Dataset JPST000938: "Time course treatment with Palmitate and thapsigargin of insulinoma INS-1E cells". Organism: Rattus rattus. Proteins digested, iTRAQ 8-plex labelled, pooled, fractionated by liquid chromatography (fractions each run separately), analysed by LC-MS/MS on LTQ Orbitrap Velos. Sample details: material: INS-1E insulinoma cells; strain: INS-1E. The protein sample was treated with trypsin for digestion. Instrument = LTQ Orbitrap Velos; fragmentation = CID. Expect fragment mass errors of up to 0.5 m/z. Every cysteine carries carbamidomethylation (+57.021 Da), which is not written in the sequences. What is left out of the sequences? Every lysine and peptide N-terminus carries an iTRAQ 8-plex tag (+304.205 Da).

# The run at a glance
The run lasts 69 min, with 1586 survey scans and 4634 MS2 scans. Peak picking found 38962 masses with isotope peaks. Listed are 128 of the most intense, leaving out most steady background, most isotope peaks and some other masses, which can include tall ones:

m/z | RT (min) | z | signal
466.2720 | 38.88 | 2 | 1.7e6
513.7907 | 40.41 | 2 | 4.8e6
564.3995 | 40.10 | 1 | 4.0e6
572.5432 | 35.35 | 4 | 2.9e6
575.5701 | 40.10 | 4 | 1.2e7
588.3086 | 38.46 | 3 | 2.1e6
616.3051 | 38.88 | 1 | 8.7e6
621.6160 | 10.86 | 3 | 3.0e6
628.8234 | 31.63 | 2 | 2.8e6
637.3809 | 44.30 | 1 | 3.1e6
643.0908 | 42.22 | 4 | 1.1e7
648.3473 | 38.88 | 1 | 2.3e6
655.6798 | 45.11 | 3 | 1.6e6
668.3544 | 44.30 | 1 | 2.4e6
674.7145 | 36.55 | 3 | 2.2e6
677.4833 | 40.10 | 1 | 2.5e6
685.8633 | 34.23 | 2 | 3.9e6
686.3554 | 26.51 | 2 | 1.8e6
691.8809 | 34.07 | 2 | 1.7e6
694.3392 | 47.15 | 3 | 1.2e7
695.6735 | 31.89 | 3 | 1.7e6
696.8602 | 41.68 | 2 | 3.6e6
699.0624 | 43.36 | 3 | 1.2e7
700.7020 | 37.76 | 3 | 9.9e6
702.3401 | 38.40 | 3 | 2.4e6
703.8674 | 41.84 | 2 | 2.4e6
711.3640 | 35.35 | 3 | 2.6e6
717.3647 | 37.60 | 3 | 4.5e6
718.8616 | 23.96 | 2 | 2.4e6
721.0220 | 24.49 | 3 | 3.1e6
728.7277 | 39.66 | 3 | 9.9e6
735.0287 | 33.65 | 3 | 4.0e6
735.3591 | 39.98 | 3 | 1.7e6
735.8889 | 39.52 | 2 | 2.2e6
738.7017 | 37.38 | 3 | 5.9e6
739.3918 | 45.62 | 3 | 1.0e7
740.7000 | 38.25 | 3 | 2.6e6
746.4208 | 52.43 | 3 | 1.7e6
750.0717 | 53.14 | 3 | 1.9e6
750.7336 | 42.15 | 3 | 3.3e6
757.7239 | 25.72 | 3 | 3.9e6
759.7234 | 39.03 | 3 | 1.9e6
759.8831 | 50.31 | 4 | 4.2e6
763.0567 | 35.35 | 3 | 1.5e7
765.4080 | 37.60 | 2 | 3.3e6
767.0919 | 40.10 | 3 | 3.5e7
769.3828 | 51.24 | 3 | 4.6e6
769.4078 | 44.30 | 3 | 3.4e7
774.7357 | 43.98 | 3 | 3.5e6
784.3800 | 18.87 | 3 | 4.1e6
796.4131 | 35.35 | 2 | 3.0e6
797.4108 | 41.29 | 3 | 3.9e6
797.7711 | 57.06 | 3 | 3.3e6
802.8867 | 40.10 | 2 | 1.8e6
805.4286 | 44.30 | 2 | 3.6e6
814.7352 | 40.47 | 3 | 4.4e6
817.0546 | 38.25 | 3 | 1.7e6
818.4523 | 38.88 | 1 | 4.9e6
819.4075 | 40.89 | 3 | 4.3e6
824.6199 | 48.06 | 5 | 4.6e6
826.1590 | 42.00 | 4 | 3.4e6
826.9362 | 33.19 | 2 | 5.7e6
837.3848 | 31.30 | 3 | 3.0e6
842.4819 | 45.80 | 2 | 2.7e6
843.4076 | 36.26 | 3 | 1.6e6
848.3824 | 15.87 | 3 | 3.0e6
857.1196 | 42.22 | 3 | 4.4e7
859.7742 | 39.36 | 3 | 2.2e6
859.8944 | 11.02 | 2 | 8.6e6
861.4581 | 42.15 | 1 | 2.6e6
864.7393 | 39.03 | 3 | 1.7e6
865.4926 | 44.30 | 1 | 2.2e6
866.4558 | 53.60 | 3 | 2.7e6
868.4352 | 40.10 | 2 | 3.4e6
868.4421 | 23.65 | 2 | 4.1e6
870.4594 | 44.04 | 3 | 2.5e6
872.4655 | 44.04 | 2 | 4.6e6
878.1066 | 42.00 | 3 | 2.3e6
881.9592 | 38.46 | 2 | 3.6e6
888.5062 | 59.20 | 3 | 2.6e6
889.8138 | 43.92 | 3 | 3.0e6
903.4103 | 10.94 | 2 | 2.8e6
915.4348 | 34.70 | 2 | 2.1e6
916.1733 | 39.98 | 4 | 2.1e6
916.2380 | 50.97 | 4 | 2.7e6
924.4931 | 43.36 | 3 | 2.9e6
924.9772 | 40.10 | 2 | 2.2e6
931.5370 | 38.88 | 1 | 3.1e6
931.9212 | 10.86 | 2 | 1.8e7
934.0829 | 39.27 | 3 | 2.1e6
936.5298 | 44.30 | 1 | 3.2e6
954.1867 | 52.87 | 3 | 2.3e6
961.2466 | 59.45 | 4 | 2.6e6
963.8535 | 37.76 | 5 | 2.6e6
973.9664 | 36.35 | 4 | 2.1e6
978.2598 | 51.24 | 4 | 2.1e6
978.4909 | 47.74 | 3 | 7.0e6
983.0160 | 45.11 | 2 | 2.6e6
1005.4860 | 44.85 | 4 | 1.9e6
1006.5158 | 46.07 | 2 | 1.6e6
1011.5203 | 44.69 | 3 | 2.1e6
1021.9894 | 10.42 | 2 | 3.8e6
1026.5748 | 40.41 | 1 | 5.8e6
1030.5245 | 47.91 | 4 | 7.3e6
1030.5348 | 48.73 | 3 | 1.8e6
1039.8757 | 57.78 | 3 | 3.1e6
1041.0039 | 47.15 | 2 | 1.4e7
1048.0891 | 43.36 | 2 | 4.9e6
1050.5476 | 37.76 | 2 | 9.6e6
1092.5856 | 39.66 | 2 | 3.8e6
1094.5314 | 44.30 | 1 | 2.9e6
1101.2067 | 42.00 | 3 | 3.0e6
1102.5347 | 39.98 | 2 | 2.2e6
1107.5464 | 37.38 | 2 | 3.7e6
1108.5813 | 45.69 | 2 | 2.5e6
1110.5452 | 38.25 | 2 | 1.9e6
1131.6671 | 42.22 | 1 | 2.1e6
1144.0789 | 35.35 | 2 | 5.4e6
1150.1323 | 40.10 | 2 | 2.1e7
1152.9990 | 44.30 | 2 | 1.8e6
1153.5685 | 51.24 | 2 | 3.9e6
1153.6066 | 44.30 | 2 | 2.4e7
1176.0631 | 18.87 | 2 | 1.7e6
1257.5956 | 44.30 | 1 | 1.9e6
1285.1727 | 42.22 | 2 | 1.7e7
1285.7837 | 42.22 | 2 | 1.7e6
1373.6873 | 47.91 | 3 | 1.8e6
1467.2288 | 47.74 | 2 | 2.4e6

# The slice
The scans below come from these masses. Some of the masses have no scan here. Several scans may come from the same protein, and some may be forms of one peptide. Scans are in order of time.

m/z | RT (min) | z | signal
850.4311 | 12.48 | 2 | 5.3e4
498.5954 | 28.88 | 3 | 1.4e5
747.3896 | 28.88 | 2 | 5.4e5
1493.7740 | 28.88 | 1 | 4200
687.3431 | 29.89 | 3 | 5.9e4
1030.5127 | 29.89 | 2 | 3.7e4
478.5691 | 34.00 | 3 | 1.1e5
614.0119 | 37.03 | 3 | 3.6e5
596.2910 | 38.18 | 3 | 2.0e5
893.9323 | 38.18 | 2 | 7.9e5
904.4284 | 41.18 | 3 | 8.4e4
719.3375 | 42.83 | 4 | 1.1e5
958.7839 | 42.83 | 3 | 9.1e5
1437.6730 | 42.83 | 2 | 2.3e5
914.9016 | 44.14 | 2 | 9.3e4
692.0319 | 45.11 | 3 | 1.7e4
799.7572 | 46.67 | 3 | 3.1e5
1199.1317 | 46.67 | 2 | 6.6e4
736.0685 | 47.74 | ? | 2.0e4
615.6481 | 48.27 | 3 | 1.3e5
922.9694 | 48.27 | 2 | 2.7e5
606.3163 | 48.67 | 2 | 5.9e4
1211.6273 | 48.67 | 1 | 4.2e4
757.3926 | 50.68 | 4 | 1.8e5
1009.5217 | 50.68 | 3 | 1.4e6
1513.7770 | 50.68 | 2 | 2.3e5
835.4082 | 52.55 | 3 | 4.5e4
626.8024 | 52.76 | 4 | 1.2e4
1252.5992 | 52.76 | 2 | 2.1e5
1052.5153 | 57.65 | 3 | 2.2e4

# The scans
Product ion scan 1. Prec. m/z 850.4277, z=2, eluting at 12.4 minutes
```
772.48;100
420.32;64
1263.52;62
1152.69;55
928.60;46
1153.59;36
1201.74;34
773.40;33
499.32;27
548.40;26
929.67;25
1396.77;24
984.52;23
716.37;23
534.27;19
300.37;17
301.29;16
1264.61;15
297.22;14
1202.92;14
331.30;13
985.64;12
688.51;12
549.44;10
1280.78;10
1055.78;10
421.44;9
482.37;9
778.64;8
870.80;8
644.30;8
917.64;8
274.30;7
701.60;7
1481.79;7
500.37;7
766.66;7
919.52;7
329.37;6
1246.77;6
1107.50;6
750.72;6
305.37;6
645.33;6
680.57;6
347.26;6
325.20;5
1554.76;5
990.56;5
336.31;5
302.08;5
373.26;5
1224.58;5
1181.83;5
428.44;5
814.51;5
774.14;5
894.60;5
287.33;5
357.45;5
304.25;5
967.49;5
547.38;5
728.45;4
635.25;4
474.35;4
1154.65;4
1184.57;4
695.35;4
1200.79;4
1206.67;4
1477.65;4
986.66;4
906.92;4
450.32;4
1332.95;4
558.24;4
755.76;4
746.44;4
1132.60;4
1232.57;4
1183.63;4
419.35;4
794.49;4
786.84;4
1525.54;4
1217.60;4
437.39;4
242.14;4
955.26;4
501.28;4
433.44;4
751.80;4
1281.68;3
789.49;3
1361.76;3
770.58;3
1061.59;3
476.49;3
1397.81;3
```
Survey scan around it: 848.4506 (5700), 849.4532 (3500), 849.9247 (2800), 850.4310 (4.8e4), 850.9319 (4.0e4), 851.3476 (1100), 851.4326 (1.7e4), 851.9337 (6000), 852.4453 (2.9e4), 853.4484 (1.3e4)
Identified fragments:
274.30 y2 +VR
499.32 y4 +PQ
772.48 y7 +GSE
984.52 y9 +PD
1152.69 y11 +PA
1280.78 y12 +Q
420.32 b1 +D
548.40 b2 +Q
716.37 b4 +PA
928.60 b6 +PD
1201.74 b9 +GSE
482.37 y4-NH3
1183.63 b9-H2O
1184.57 b9-NH3
688.51 a4
421.44 b1+i
500.37 y4+i
549.44 b2+i
773.40 y7+i
929.67 b6+i
1153.59 y11+i
1202.92 b9+i
Candidate peptides:
1. DQPAPDGSEPQVR, probability 0.99

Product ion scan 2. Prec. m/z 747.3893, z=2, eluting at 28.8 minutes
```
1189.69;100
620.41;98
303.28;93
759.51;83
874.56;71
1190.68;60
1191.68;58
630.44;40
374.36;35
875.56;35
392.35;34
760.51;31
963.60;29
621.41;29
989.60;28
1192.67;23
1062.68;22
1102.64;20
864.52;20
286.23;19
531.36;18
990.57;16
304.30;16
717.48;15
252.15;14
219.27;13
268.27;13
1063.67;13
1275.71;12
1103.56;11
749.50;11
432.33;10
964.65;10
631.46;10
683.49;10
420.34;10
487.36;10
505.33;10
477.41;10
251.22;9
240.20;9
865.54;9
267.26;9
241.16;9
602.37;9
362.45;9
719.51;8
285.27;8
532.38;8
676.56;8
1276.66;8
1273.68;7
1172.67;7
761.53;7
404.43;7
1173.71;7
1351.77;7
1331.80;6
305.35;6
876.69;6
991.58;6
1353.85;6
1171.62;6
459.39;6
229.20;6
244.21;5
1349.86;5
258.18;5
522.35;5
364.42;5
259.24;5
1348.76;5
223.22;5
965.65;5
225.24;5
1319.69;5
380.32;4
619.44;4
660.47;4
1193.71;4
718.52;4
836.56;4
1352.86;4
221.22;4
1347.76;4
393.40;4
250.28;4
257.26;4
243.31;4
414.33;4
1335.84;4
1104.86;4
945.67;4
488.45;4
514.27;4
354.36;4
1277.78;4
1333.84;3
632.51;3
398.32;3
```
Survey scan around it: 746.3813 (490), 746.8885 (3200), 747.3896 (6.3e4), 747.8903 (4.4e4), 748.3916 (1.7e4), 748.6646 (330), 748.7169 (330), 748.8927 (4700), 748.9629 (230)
Identified fragments:
303.28 y2 +QR
432.33 y3 +E
531.36 y4 +V
630.44 y5 +V
759.51 y6 +E
380.32 y6^2
874.56 y7 +D
989.60 y8 +D
1102.64 y9 +I
392.35 b1 +S
505.33 b2 +I
620.41 b3 +D
864.52 b5 +DE
963.60 b6 +V
1062.68 b7 +V
1319.69 b9 +EQ
285.27 y2-H2O
286.23 y2-NH3
414.33 y3-H2O
514.27 y4-NH3
487.36 b2-H2O
602.37 b3-H2O
717.48 b4-H2O
945.67 b6-H2O
364.42 a1
477.41 a2
836.56 a5
393.40 b1+i
488.45 b2-H2O+i
532.38 y4+i
621.41 b3+i
631.46 y5+i
718.52 b4-H2O+i
760.51 y6+i
865.54 b5+i
875.56 y7+i
964.65 b6+i
990.57 y8+i
1063.67 b7+i
1103.56 y9+i
Candidate peptides:
1. SIDDEVVEQR, probability 0.99

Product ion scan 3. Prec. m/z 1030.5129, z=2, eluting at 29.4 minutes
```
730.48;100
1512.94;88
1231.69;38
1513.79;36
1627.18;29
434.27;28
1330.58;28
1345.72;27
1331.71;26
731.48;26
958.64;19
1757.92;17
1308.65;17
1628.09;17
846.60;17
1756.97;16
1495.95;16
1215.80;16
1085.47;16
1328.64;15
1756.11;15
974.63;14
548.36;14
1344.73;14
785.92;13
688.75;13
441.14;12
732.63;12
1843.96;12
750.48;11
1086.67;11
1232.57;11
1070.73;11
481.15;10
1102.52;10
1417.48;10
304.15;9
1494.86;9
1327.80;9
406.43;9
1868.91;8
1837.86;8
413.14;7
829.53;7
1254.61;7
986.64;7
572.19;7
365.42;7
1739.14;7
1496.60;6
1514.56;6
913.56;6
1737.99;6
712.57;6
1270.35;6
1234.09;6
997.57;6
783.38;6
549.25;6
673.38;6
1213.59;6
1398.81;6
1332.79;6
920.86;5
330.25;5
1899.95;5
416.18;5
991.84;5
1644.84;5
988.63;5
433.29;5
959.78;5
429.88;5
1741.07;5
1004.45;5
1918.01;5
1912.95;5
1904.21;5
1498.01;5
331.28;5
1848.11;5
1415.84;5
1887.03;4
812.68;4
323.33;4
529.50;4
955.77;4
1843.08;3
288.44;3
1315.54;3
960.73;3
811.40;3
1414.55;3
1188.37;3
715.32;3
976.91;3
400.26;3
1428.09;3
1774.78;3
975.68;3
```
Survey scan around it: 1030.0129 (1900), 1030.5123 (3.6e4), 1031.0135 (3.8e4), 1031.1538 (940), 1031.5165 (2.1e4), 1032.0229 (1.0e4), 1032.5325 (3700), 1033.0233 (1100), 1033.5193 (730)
Identified fragments:
288.44 y2 +LR
416.18 y3 +Q
673.38 y5 +QE
730.48 y6 +G
974.63 y8 +EN[Deamidated]
1102.52 y9 +Q
1231.69 y10 +E
1344.73 y11 +L
1415.84 y12 +A
1512.94 y13 +P
434.27 b1 +E
548.36 b2 +N
829.53 b5 +PAL
958.64 b6 +E
1215.80 b8 +QE
1330.58 b9 +N[Deamidated]
1644.84 b12 +GQE
712.57 y6-H2O
1085.47 y9-NH3
1213.59 y10-H2O
1327.80 y11-NH3
1398.81 y12-NH3
1494.86 y13-H2O
1495.95 y13-NH3
812.68 b5-NH3
1868.91 b14-NH3
406.43 a1
549.25 b2+i
731.48 y6+i
959.78 b6+i
975.68 y8+i
1232.57 y10+i
1331.71 b9+i
1513.79 y13+i
Candidate peptides:
1. ENPALEQEN[Deamidated]GQEQLR, probability 0.99

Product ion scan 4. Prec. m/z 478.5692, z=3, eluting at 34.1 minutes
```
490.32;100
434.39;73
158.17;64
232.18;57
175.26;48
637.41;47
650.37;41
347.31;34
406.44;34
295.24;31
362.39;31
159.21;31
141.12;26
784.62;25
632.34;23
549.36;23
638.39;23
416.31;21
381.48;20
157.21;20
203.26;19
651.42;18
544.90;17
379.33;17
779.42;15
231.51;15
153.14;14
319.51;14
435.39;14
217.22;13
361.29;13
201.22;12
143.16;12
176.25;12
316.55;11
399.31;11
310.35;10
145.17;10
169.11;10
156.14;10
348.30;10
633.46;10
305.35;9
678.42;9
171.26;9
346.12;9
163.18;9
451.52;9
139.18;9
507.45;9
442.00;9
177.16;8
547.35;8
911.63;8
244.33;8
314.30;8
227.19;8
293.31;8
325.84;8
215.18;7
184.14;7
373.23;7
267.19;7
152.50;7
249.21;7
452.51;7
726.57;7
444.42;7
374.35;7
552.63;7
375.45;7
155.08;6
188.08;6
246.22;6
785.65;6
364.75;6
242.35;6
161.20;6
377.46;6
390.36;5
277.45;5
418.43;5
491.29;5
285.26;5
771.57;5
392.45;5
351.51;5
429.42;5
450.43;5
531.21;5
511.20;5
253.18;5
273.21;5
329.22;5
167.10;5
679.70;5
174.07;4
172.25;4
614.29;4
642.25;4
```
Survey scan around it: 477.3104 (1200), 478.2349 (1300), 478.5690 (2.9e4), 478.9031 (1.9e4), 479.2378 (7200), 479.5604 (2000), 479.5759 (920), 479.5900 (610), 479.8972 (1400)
Identified fragments: none
Candidate peptides: none found

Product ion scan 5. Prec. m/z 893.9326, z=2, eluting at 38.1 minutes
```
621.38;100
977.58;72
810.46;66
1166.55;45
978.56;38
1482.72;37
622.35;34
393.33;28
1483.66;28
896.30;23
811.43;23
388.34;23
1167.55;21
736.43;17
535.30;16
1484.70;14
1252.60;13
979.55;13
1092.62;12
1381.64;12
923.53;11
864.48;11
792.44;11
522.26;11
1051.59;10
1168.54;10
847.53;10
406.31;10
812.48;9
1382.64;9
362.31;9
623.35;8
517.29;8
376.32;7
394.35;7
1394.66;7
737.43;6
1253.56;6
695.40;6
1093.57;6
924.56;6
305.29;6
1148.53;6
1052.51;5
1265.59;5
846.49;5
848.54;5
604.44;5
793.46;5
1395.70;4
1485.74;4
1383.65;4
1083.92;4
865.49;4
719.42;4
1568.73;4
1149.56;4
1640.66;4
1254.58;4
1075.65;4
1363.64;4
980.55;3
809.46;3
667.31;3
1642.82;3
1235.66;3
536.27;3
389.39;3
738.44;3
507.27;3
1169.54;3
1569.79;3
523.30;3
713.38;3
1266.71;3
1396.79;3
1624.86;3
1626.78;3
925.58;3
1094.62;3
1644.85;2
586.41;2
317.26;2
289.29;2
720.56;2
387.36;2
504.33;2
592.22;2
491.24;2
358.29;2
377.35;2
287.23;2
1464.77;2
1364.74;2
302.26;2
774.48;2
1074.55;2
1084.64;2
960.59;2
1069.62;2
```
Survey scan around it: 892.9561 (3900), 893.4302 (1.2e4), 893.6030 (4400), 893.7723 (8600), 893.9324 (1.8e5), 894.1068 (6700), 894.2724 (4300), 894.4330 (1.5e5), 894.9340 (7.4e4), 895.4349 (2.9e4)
Identified fragments:
393.33 y3 +FAR
522.26 y4 +E
621.38 y5 +V
736.43 y6 +D
864.48 y7 +Q
977.58 y8 +I
1092.62 y9 +D
1252.60 y10 +C
1381.64 y11 +E
406.31 b1 +T
535.30 b2 +E
695.40 b3 +C
810.46 b4 +D
923.53 b5 +I
1051.59 b6 +Q
1166.55 b7 +D
1265.59 b8 +V
1394.66 b9 +E
376.32 y3-NH3
504.33 y4-H2O
604.44 y5-NH3
719.42 y6-NH3
846.49 y7-H2O
847.53 y7-NH3
960.59 y8-NH3
1074.55 y9-H2O
1075.65 y9-NH3
1235.66 y10-NH3
1363.64 y11-H2O
517.29 b2-H2O
792.44 b4-H2O
1148.53 b7-H2O
507.27 a2
667.31 a3
377.35 y3-NH3+i
394.35 y3+i
523.30 y4+i
536.27 b2+i
622.35 y5+i
720.56 y6-NH3+i
737.43 y6+i
793.46 b4-H2O+i
811.43 b4+i
848.54 y7-NH3+i
865.49 y7+i
924.56 b5+i
978.56 y8+i
1052.51 b6+i
1093.57 y9+i
1167.55 b7+i
1253.56 y10+i
1266.71 b8+i
1364.74 y11-H2O+i
1382.64 y11+i
1395.70 b9+i
Candidate peptides:
1. TECDIQDVEFAR, probability 0.99

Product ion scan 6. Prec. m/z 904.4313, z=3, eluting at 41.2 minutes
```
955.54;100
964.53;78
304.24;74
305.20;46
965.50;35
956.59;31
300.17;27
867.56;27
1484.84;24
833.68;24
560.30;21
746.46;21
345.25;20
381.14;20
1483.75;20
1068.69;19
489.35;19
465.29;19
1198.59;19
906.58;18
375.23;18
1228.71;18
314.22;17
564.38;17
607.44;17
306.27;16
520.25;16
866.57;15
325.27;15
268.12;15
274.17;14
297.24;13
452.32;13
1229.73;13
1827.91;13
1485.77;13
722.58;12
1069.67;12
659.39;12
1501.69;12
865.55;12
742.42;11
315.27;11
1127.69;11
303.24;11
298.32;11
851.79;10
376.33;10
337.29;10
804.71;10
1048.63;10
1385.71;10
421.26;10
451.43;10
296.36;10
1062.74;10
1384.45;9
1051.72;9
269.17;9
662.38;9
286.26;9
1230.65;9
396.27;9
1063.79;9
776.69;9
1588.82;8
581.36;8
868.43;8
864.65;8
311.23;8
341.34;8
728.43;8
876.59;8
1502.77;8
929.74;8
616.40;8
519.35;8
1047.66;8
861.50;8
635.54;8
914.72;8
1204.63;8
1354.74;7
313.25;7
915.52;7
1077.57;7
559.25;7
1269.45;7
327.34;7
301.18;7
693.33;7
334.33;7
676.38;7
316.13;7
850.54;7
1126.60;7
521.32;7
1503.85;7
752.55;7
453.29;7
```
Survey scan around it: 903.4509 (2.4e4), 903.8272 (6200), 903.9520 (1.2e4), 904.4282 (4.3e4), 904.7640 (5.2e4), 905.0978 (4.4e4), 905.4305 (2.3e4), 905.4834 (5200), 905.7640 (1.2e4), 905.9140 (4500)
Identified fragments:
304.24 y2 +ER
375.23 y3 +A
489.35 y4 +N
560.30 y5 +A
659.39 y6 +V
955.54 y9 +APQ
1068.69 y10 +L
1228.71 y11 +C
465.29 b1 +C
564.38 b2 +V
964.53 b6
1198.59 b8 +SM[Oxidation]
1483.75 b11 +ADV
742.42 b11^2
1827.91 b14 +CLA
914.72 b14^2
1204.63 b20^2
286.26 y2-H2O
865.55 b5 or y16-H2O^2
956.59 y9+i
965.50 b6+i
1069.67 y10+i
1229.73 y11+i
Candidate peptides:
1. CVGDEVSM[Oxidation]ADVCLAPQVANAER, probability 0.99

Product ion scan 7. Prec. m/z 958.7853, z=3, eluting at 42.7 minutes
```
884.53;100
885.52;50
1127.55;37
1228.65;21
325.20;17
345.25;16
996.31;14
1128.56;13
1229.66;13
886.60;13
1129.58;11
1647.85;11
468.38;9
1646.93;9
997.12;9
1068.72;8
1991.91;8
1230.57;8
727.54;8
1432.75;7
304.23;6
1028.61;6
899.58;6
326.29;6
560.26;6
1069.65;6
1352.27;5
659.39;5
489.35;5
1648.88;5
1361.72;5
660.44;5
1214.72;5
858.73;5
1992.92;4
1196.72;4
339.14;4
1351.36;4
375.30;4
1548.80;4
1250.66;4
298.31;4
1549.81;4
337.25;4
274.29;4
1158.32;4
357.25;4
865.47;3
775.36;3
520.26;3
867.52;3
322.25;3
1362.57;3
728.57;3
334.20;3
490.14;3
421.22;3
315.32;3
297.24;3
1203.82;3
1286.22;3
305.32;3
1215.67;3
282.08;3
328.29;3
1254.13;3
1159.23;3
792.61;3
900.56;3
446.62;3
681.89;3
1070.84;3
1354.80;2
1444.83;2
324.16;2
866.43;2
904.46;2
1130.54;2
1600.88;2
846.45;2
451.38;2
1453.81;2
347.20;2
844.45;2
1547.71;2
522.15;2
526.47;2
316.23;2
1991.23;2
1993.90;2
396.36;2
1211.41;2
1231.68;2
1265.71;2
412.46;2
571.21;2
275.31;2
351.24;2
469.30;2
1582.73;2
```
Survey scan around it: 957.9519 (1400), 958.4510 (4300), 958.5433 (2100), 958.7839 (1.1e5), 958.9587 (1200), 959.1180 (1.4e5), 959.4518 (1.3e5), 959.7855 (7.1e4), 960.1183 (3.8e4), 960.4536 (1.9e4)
Compared with scan 6, the neutral mass is about 163.06 Da heavier. The peaks in common include scan 6's y2, y3, y4, y5, y6, y10 and y11. Shifted by that mass, divided by the ion's charge: that scan's b2 to 727.54 (b3 here), b6 to 1127.55 (b7 here), b8 to 1361.72 (b9 here), b11 to 1646.93 (b12 here), b14^2 to 996.31 (b15^2 here).
Identified fragments:
304.23 y2 +ER
375.30 y3 +A
489.35 y4 +N
560.26 y5 +A
659.39 y6 +V
884.53 y8 +PQ
1068.72 y10 +LA
1228.65 y11 +C
468.38 b1 +Y
727.54 b3 +CV
899.58 b5 +GD
1028.61 b6 +E
1127.55 b7 +V
1214.72 b8 +S
1361.72 b9 +M[Oxidation]
1432.75 b10 +A
1547.71 b11 +D
1646.93 b12 +V
996.31 b15^2 +CLA
1158.32 b18^2 +PQV
1250.66 b20^2 +AN
1286.22 b21^2 +A
357.25 y3-H2O
867.52 y8-NH3
1196.72 b8-H2O
469.30 b1+i
728.57 b3+i
885.52 y8+i
900.56 b5+i
1069.65 y10+i
1128.56 b7+i
1215.67 b8+i
1229.66 y11+i
1362.57 b9+i
1647.85 b12+i
Candidate peptides:
1. YCVGDEVSM[Oxidation]ADVCLAPQVANAER, probability 0.99

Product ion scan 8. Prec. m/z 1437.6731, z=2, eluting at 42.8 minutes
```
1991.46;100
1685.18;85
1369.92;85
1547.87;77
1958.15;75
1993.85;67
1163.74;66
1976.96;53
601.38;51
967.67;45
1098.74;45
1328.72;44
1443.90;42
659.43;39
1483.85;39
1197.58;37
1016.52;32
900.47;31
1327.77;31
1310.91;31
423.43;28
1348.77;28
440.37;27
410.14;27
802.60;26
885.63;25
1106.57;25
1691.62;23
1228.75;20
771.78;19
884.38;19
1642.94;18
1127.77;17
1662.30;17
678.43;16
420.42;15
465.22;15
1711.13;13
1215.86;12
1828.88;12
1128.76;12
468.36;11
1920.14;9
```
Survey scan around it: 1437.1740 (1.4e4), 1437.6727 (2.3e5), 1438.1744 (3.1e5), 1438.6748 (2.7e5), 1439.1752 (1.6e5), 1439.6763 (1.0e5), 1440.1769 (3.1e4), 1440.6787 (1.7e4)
The same neutral mass as scan 7, at another charge and at about the same time. Recurring here: scan 7's b1, b7, b11, y6, y8 and y11.
Identified fragments:
659.43 y6
884.38 y8 +PQ
1228.75 y11 +CLA
1327.77 y12 +V
468.36 b1 +Y
1127.77 b7
1547.87 b11
1920.14 b14 +VCL
1642.94 y15-H2O
1828.88 y17-H2O
440.37 a1
1128.76 b7+i
Candidate peptides:
1. YCVGDEVSM[Oxidation]ADVCLAPQVANAER, probability 0.90

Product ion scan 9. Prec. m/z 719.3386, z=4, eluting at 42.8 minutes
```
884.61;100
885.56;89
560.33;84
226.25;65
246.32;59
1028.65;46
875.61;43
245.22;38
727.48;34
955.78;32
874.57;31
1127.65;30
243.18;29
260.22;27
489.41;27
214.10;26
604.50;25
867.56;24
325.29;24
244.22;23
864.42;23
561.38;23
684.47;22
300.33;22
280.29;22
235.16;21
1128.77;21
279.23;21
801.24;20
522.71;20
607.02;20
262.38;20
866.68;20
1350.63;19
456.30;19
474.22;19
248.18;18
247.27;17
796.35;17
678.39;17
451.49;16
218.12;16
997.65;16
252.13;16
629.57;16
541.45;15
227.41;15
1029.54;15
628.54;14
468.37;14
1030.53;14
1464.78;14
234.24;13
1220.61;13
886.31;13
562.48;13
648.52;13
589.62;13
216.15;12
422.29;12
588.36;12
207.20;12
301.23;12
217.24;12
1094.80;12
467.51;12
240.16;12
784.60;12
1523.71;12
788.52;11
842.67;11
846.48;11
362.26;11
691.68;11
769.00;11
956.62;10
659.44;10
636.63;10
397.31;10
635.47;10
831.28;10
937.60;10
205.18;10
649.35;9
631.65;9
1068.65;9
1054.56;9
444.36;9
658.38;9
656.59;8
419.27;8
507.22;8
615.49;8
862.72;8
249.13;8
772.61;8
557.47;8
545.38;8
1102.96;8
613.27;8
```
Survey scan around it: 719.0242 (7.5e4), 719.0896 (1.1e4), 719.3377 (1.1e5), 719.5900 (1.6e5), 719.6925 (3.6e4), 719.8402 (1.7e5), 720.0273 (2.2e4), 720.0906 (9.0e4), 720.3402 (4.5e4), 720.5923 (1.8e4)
The same neutral mass as scan 8, at another charge and at about the same time. The peaks in common include scan 8's b1, b7, y6 and y8.
Identified fragments:
489.41 y4
245.22 y4^2
560.33 y5 +A
659.44 y6 +V
884.61 y8 +PQ
955.78 y9 +A
1068.65 y10 +L
831.28 y15^2
874.57 y16^2 +S
468.37 b1 +Y
628.54 b2 +C
727.48 b3 +V
784.60 b4 +G
1028.65 b6 +DE
1127.65 b7 +V
867.56 y8-NH3
937.60 y9-H2O
561.38 y5+i
956.62 y9+i
1029.54 b6+i
1128.77 b7+i
Candidate peptides:
1. YCVGDEVSM[Oxidation]ADVCLAPQVANAER, probability 0.99

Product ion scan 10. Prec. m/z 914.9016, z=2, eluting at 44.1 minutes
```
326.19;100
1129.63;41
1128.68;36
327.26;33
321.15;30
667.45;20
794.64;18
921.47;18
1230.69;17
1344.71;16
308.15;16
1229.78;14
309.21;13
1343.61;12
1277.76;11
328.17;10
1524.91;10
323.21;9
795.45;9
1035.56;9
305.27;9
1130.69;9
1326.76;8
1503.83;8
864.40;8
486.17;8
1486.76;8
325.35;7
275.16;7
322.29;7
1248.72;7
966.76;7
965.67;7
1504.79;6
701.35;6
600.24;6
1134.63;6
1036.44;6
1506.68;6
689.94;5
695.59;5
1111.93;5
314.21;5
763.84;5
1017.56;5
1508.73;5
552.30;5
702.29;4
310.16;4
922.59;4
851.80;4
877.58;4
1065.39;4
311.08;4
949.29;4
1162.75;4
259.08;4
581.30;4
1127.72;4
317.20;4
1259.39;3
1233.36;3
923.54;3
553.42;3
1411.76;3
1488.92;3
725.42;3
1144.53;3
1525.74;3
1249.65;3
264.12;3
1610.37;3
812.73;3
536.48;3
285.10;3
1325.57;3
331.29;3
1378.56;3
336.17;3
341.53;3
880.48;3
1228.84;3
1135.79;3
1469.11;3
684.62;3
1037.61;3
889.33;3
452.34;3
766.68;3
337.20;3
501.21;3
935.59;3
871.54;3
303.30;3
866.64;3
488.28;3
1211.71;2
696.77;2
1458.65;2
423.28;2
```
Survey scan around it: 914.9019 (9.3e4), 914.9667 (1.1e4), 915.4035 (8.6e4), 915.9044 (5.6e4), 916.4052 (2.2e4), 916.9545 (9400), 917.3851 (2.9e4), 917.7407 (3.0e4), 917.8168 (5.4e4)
Identified fragments:
326.19 y2 +CF
600.24 y4 +NC
701.35 y5 +T
864.40 y6 +Y
921.47 y7 +G
1035.56 y8 +N
1134.63 y9 +V
1248.72 y10 +N
452.34 b1 +F
695.59 b3 +EN
794.64 b4 +V
965.67 b6 +NG
1128.68 b7 +Y
1229.78 b8 +T
1503.83 b10 +NC
308.15 y2-H2O
1017.56 y8-H2O
1230.69 y10-H2O
1211.71 b8-H2O
1326.76 b9-NH3
1486.76 b10-NH3
667.45 a3
696.77 b3+i
795.45 b4+i
922.59 y7+i
1036.44 y8+i
1135.79 y9+i
1249.65 y10+i
1504.79 b10+i
Candidate peptides:
1. FENVNGYTNCCF, probability 0.99

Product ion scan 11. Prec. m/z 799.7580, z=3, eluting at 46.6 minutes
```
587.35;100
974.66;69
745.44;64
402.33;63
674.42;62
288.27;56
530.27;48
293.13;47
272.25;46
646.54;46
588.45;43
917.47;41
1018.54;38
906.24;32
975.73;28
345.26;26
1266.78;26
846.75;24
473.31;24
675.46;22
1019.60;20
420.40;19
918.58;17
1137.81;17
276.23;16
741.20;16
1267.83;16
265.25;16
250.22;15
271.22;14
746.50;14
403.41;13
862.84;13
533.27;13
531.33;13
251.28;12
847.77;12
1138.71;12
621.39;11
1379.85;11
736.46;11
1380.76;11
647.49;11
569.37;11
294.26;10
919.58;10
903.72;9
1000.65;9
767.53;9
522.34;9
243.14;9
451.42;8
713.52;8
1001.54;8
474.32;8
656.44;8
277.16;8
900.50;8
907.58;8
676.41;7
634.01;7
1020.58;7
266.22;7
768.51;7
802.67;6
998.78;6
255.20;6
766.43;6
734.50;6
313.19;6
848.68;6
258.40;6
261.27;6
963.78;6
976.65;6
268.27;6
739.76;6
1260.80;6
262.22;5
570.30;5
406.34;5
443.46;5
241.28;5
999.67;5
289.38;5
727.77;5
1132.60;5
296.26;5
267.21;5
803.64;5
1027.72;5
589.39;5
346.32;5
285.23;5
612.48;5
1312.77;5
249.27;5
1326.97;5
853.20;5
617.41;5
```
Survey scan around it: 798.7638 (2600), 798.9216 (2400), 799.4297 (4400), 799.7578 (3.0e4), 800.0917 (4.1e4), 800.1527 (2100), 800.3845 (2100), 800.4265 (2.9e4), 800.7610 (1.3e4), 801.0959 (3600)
Identified fragments:
288.27 y2 +LR
345.26 y3 +G
402.33 y4 +G
473.31 y5 +A
530.27 y6 +G
587.35 y7 +G
674.42 y8 +S
917.47 y10 +DQ
1018.54 y11 +T
1260.80 y13 +EI
420.40 b1 +D
533.27 b2 +L
646.54 b3 +L
745.44 b4 +V
903.72 b6 +TG
974.66 b7 +A
1137.81 b8 +Y
1266.78 b9 +E
1379.85 b10 +I
741.20 b11^2 +T
862.84 b13^2 +DQ
906.24 b14^2 +S
998.78 b17^2 +GGA
271.22 y2-NH3
656.44 y8-H2O
900.50 y10-NH3
767.53 y16-H2O^2
569.37 y7-H2O or b8^2
403.41 y4+i
474.32 y5+i
531.33 y6+i
588.45 y7+i
647.49 b3+i
675.46 y8+i
746.50 b4+i
918.58 y10+i
975.73 b7+i
1019.60 y11+i
1138.71 b8+i
1267.83 b9+i
1380.76 b10+i
Candidate peptides:
1. DLLVTGAYEITDQSGGAGGLR, probability 0.99

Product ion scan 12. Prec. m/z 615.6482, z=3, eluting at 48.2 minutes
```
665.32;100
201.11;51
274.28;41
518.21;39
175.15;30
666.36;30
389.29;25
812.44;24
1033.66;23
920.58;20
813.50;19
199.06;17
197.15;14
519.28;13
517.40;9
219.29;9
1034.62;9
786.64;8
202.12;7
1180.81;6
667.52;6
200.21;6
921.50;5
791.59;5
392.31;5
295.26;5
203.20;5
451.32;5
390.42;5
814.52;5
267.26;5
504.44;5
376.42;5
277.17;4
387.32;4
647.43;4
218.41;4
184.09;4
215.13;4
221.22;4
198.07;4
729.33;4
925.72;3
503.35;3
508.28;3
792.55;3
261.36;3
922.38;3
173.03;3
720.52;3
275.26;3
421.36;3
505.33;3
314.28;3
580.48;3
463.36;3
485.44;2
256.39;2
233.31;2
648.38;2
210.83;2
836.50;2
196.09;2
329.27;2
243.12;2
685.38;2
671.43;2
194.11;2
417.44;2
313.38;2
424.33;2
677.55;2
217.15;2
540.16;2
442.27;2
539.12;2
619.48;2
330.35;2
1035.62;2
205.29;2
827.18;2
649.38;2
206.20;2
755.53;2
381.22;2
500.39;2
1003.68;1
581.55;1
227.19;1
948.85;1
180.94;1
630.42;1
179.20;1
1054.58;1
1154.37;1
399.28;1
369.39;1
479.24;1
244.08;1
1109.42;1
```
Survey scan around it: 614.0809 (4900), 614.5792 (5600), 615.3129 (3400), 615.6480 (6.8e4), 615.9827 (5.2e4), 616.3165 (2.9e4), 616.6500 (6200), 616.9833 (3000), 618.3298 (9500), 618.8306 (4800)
Identified fragments:
175.15 y1 +R
274.28 y2 +V
389.29 y3 +D
518.21 y4 +E
665.32 y5 +F
812.44 y6 +F
463.36 y7^2 +L
376.42 b1 +A
504.44 b2 +Q
720.52 b4 +DT
791.59 b5 +A
920.58 b6 +E
1033.66 b7 +L
517.40 b7^2
1180.81 b8 +F
786.64 b11^2 +FED
647.43 y5-H2O
390.42 y3+i
519.28 y4+i
666.36 y5+i
792.55 b5+i
921.50 b6+i
1034.62 b7+i
Candidate peptides:
1. AQDTAELFFEDVR, probability 0.99

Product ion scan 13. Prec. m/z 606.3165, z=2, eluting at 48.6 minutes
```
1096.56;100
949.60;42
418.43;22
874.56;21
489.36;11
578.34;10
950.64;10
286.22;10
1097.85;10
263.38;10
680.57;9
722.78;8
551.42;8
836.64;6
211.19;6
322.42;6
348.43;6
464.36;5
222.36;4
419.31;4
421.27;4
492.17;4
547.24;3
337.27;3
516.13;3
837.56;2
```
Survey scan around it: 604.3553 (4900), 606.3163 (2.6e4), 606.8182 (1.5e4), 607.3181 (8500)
Identified fragments:
263.38 y2 +FP
418.43 b1 +I
578.34 b2 +C
836.64 b4 +EE
949.60 b5 +L
1096.56 b6 +F
419.31 b1+i
837.56 b4+i
950.64 b5+i
Candidate peptides:
1. ICEELFP, probability 0.99

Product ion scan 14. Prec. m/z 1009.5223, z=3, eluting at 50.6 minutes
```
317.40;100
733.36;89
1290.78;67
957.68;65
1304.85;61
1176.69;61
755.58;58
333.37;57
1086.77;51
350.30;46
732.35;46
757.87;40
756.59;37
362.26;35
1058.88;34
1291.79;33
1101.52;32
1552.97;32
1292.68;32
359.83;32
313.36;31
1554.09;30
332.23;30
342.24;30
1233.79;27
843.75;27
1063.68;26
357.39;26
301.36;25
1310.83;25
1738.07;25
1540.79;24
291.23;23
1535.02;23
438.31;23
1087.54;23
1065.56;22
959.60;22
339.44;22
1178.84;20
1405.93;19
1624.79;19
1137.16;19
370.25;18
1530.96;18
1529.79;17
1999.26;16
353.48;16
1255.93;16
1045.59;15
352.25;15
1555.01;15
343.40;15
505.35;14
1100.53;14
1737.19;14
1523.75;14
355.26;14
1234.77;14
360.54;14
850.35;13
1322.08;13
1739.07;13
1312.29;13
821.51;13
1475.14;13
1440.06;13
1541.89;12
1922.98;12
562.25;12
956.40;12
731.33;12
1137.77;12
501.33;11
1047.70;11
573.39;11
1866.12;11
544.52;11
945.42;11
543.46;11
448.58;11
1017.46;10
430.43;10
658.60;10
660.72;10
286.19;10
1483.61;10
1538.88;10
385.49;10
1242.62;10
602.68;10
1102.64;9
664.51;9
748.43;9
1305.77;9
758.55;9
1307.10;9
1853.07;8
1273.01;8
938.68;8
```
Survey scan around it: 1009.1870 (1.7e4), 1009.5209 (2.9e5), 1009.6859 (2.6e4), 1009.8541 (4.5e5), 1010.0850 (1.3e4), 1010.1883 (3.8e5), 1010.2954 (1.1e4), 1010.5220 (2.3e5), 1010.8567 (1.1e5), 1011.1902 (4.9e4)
Identified fragments:
317.40 y3 +AAR
430.43 y4 +L
543.46 y5 +L
658.60 y6 +D
755.58 y7 +P
957.68 y9 +DS
1086.77 y10 +E
1233.79 y11 +M[Oxidation]
1290.78 y12 +G
505.35 b2 +EA
732.35 b4 +QV
1063.68 b7 +PYA
1176.69 b8 +L
1304.85 b9 +Q
1405.93 b10 +T
1552.97 b11 +F
1737.19 b13 +AI
1242.62 b20^2
1535.02 b11-H2O
756.59 y7+i
1234.77 y11+i
1291.79 y12+i
1305.77 b9+i
1554.09 b11+i
Candidate peptides:
1. EAQVPYALQTFAIGM[Oxidation]EDSPDLLAAR, probability 0.99

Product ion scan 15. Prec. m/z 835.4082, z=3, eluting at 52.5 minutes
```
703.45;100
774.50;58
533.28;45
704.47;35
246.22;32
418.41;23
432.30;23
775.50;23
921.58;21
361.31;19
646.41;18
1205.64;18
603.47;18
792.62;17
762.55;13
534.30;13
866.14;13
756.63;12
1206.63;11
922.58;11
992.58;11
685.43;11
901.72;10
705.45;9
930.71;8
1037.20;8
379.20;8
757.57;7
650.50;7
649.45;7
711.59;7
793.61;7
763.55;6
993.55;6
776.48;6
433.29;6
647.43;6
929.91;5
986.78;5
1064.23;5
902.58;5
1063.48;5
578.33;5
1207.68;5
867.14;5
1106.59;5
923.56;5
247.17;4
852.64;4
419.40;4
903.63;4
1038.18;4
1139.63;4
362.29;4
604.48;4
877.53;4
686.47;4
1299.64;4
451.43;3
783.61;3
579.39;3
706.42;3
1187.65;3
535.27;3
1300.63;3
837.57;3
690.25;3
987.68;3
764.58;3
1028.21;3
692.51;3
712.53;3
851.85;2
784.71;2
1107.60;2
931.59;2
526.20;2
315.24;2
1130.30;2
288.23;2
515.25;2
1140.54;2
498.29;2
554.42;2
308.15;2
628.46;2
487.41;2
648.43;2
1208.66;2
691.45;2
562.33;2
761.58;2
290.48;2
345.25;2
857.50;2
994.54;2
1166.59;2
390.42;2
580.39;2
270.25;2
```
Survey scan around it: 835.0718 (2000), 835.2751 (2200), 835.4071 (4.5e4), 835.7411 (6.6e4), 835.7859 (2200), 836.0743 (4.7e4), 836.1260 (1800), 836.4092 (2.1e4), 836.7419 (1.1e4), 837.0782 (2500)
Identified fragments:
246.22 y2 +AR
361.31 y3 +D
432.30 y4 +A
533.28 y5 +T
646.41 y6 +L
703.45 y7 +G
774.50 y8 +A
921.58 y9 +F
1139.63 y11 +M[Oxidation]A
1299.64 y12 +C
650.50 y12^2
418.41 b1 +I
578.33 b2 +C
649.45 b3 +A
762.55 b4 +L
877.53 b5 +D
1106.59 b7 +DN
1205.64 b8 +V
603.47 b8^2
792.62 b11^2 +CM[Oxidation]A
866.14 b12^2 +F
901.72 b13^2 +A
1037.20 b16^2 +GLT
685.43 y7-H2O
1187.65 b8-H2O
992.58 b6 or y10
362.29 y3+i
419.40 b1+i
433.29 y4+i
534.30 y5+i
647.43 y6+i
704.47 y7+i
763.55 b4+i
775.50 y8+i
922.58 y9+i
1107.60 b7+i
1140.54 y11+i
1206.63 b8+i
1300.63 y12+i
Candidate peptides:
1. ICALDDNVCM[Oxidation]AFAGLTADAR, probability 0.90

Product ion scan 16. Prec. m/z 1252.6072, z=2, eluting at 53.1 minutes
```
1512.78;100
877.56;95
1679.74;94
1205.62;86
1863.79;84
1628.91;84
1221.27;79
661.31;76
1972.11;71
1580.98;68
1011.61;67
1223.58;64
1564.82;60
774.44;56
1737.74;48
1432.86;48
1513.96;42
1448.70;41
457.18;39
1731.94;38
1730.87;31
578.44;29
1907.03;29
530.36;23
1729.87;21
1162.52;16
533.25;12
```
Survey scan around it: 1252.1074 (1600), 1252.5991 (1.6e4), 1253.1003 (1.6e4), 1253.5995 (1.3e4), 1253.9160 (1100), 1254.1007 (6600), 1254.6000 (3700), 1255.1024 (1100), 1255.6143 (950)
Same neutral mass as scan 15, in a different charge state. Recurring here: scan 15's b2, b5, b8, y5 and y8.
Identified fragments:
533.25 y5
774.44 y8 +AGL
1512.78 y14
578.44 b2 +IC
877.56 b5 +ALD
1205.62 b8 +DNV
1730.87 b12
1972.11 b15 +AGL
1513.96 y14+i
1731.94 b12+i
Candidate peptides:
1. ICALDDNVCM[Oxidation]AFAGLTADAR, probability 0.90

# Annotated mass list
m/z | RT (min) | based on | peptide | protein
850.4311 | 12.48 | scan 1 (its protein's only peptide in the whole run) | DQPAPDGSEPQVR | Dph7 (rests on one peptide)
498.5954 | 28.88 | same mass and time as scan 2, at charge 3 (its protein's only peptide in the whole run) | SIDDEVVEQR | Prkaa2 (rests on one peptide)
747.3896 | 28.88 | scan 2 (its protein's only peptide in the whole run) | SIDDEVVEQR | Prkaa2 (rests on one peptide)
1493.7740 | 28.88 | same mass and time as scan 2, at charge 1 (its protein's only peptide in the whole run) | SIDDEVVEQR | Prkaa2 (rests on one peptide)
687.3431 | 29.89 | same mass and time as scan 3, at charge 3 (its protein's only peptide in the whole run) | ENPALEQEN[Deamidated]GQEQLR | Gprin3 (rests on one peptide)
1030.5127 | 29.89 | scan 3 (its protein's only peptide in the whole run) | ENPALEQEN[Deamidated]GQEQLR | Gprin3 (rests on one peptide)
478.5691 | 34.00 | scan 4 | not assigned | -
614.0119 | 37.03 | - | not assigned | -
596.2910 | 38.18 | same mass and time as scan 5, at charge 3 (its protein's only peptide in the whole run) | TECDIQDVEFAR | Coro7 (rests on one peptide)
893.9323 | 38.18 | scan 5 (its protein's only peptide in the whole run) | TECDIQDVEFAR | Coro7 (rests on one peptide)
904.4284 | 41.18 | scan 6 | CVGDEVSM[Oxidation]ADVCLAPQVANAER | Gstz1
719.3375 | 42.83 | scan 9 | YCVGDEVSM[Oxidation]ADVCLAPQVANAER | Gstz1
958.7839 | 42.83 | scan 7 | YCVGDEVSM[Oxidation]ADVCLAPQVANAER | Gstz1
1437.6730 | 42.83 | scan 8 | YCVGDEVSM[Oxidation]ADVCLAPQVANAER | Gstz1
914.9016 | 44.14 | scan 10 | FENVNGYTNCCF | Asns
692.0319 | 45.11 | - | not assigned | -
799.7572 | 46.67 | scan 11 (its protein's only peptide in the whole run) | DLLVTGAYEITDQSGGAGGLR | Tmed10 (rests on one peptide)
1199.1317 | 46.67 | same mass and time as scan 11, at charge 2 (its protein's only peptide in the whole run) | DLLVTGAYEITDQSGGAGGLR | Tmed10 (rests on one peptide)
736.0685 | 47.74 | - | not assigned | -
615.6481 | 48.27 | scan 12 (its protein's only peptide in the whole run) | AQDTAELFFEDVR | Acadl (rests on one peptide)
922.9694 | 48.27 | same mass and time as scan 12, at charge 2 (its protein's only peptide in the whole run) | AQDTAELFFEDVR | Acadl (rests on one peptide)
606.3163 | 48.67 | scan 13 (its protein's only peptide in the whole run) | ICEELFP | Pmm2 (rests on one peptide)
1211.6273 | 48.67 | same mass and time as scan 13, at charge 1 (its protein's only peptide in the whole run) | ICEELFP | Pmm2 (rests on one peptide)
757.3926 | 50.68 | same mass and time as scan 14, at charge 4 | EAQVPYALQTFAIGM[Oxidation]EDSPDLLAAR | Asns
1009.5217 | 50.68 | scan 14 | EAQVPYALQTFAIGM[Oxidation]EDSPDLLAAR | Asns
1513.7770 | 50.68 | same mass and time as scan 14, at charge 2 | EAQVPYALQTFAIGM[Oxidation]EDSPDLLAAR | Asns
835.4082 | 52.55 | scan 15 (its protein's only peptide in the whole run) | ICALDDNVCM[Oxidation]AFAGLTADAR | Psma7 (rests on one peptide)
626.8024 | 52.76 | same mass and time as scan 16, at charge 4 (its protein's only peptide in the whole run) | ICALDDNVCM[Oxidation]AFAGLTADAR | Psma7 (rests on one peptide)
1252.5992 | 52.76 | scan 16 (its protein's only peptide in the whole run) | ICALDDNVCM[Oxidation]AFAGLTADAR | Psma7 (rests on one peptide)
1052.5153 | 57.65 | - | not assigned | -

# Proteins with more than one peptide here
- Scans 6, 7, 8 and 9: 2 peptides of Maleylacetoacetate isomerase (Gstz1, P57113, Rattus norvegicus). These scans cover residues 153-175 of its 216 residues.
- Scans 10 and 14: 2 peptides of Asparagine synthetase [glutamine-hydrolyzing] (Asns, P49088, Rattus norvegicus). These scans cover residues 34-45 and 276-300 of its 561 residues.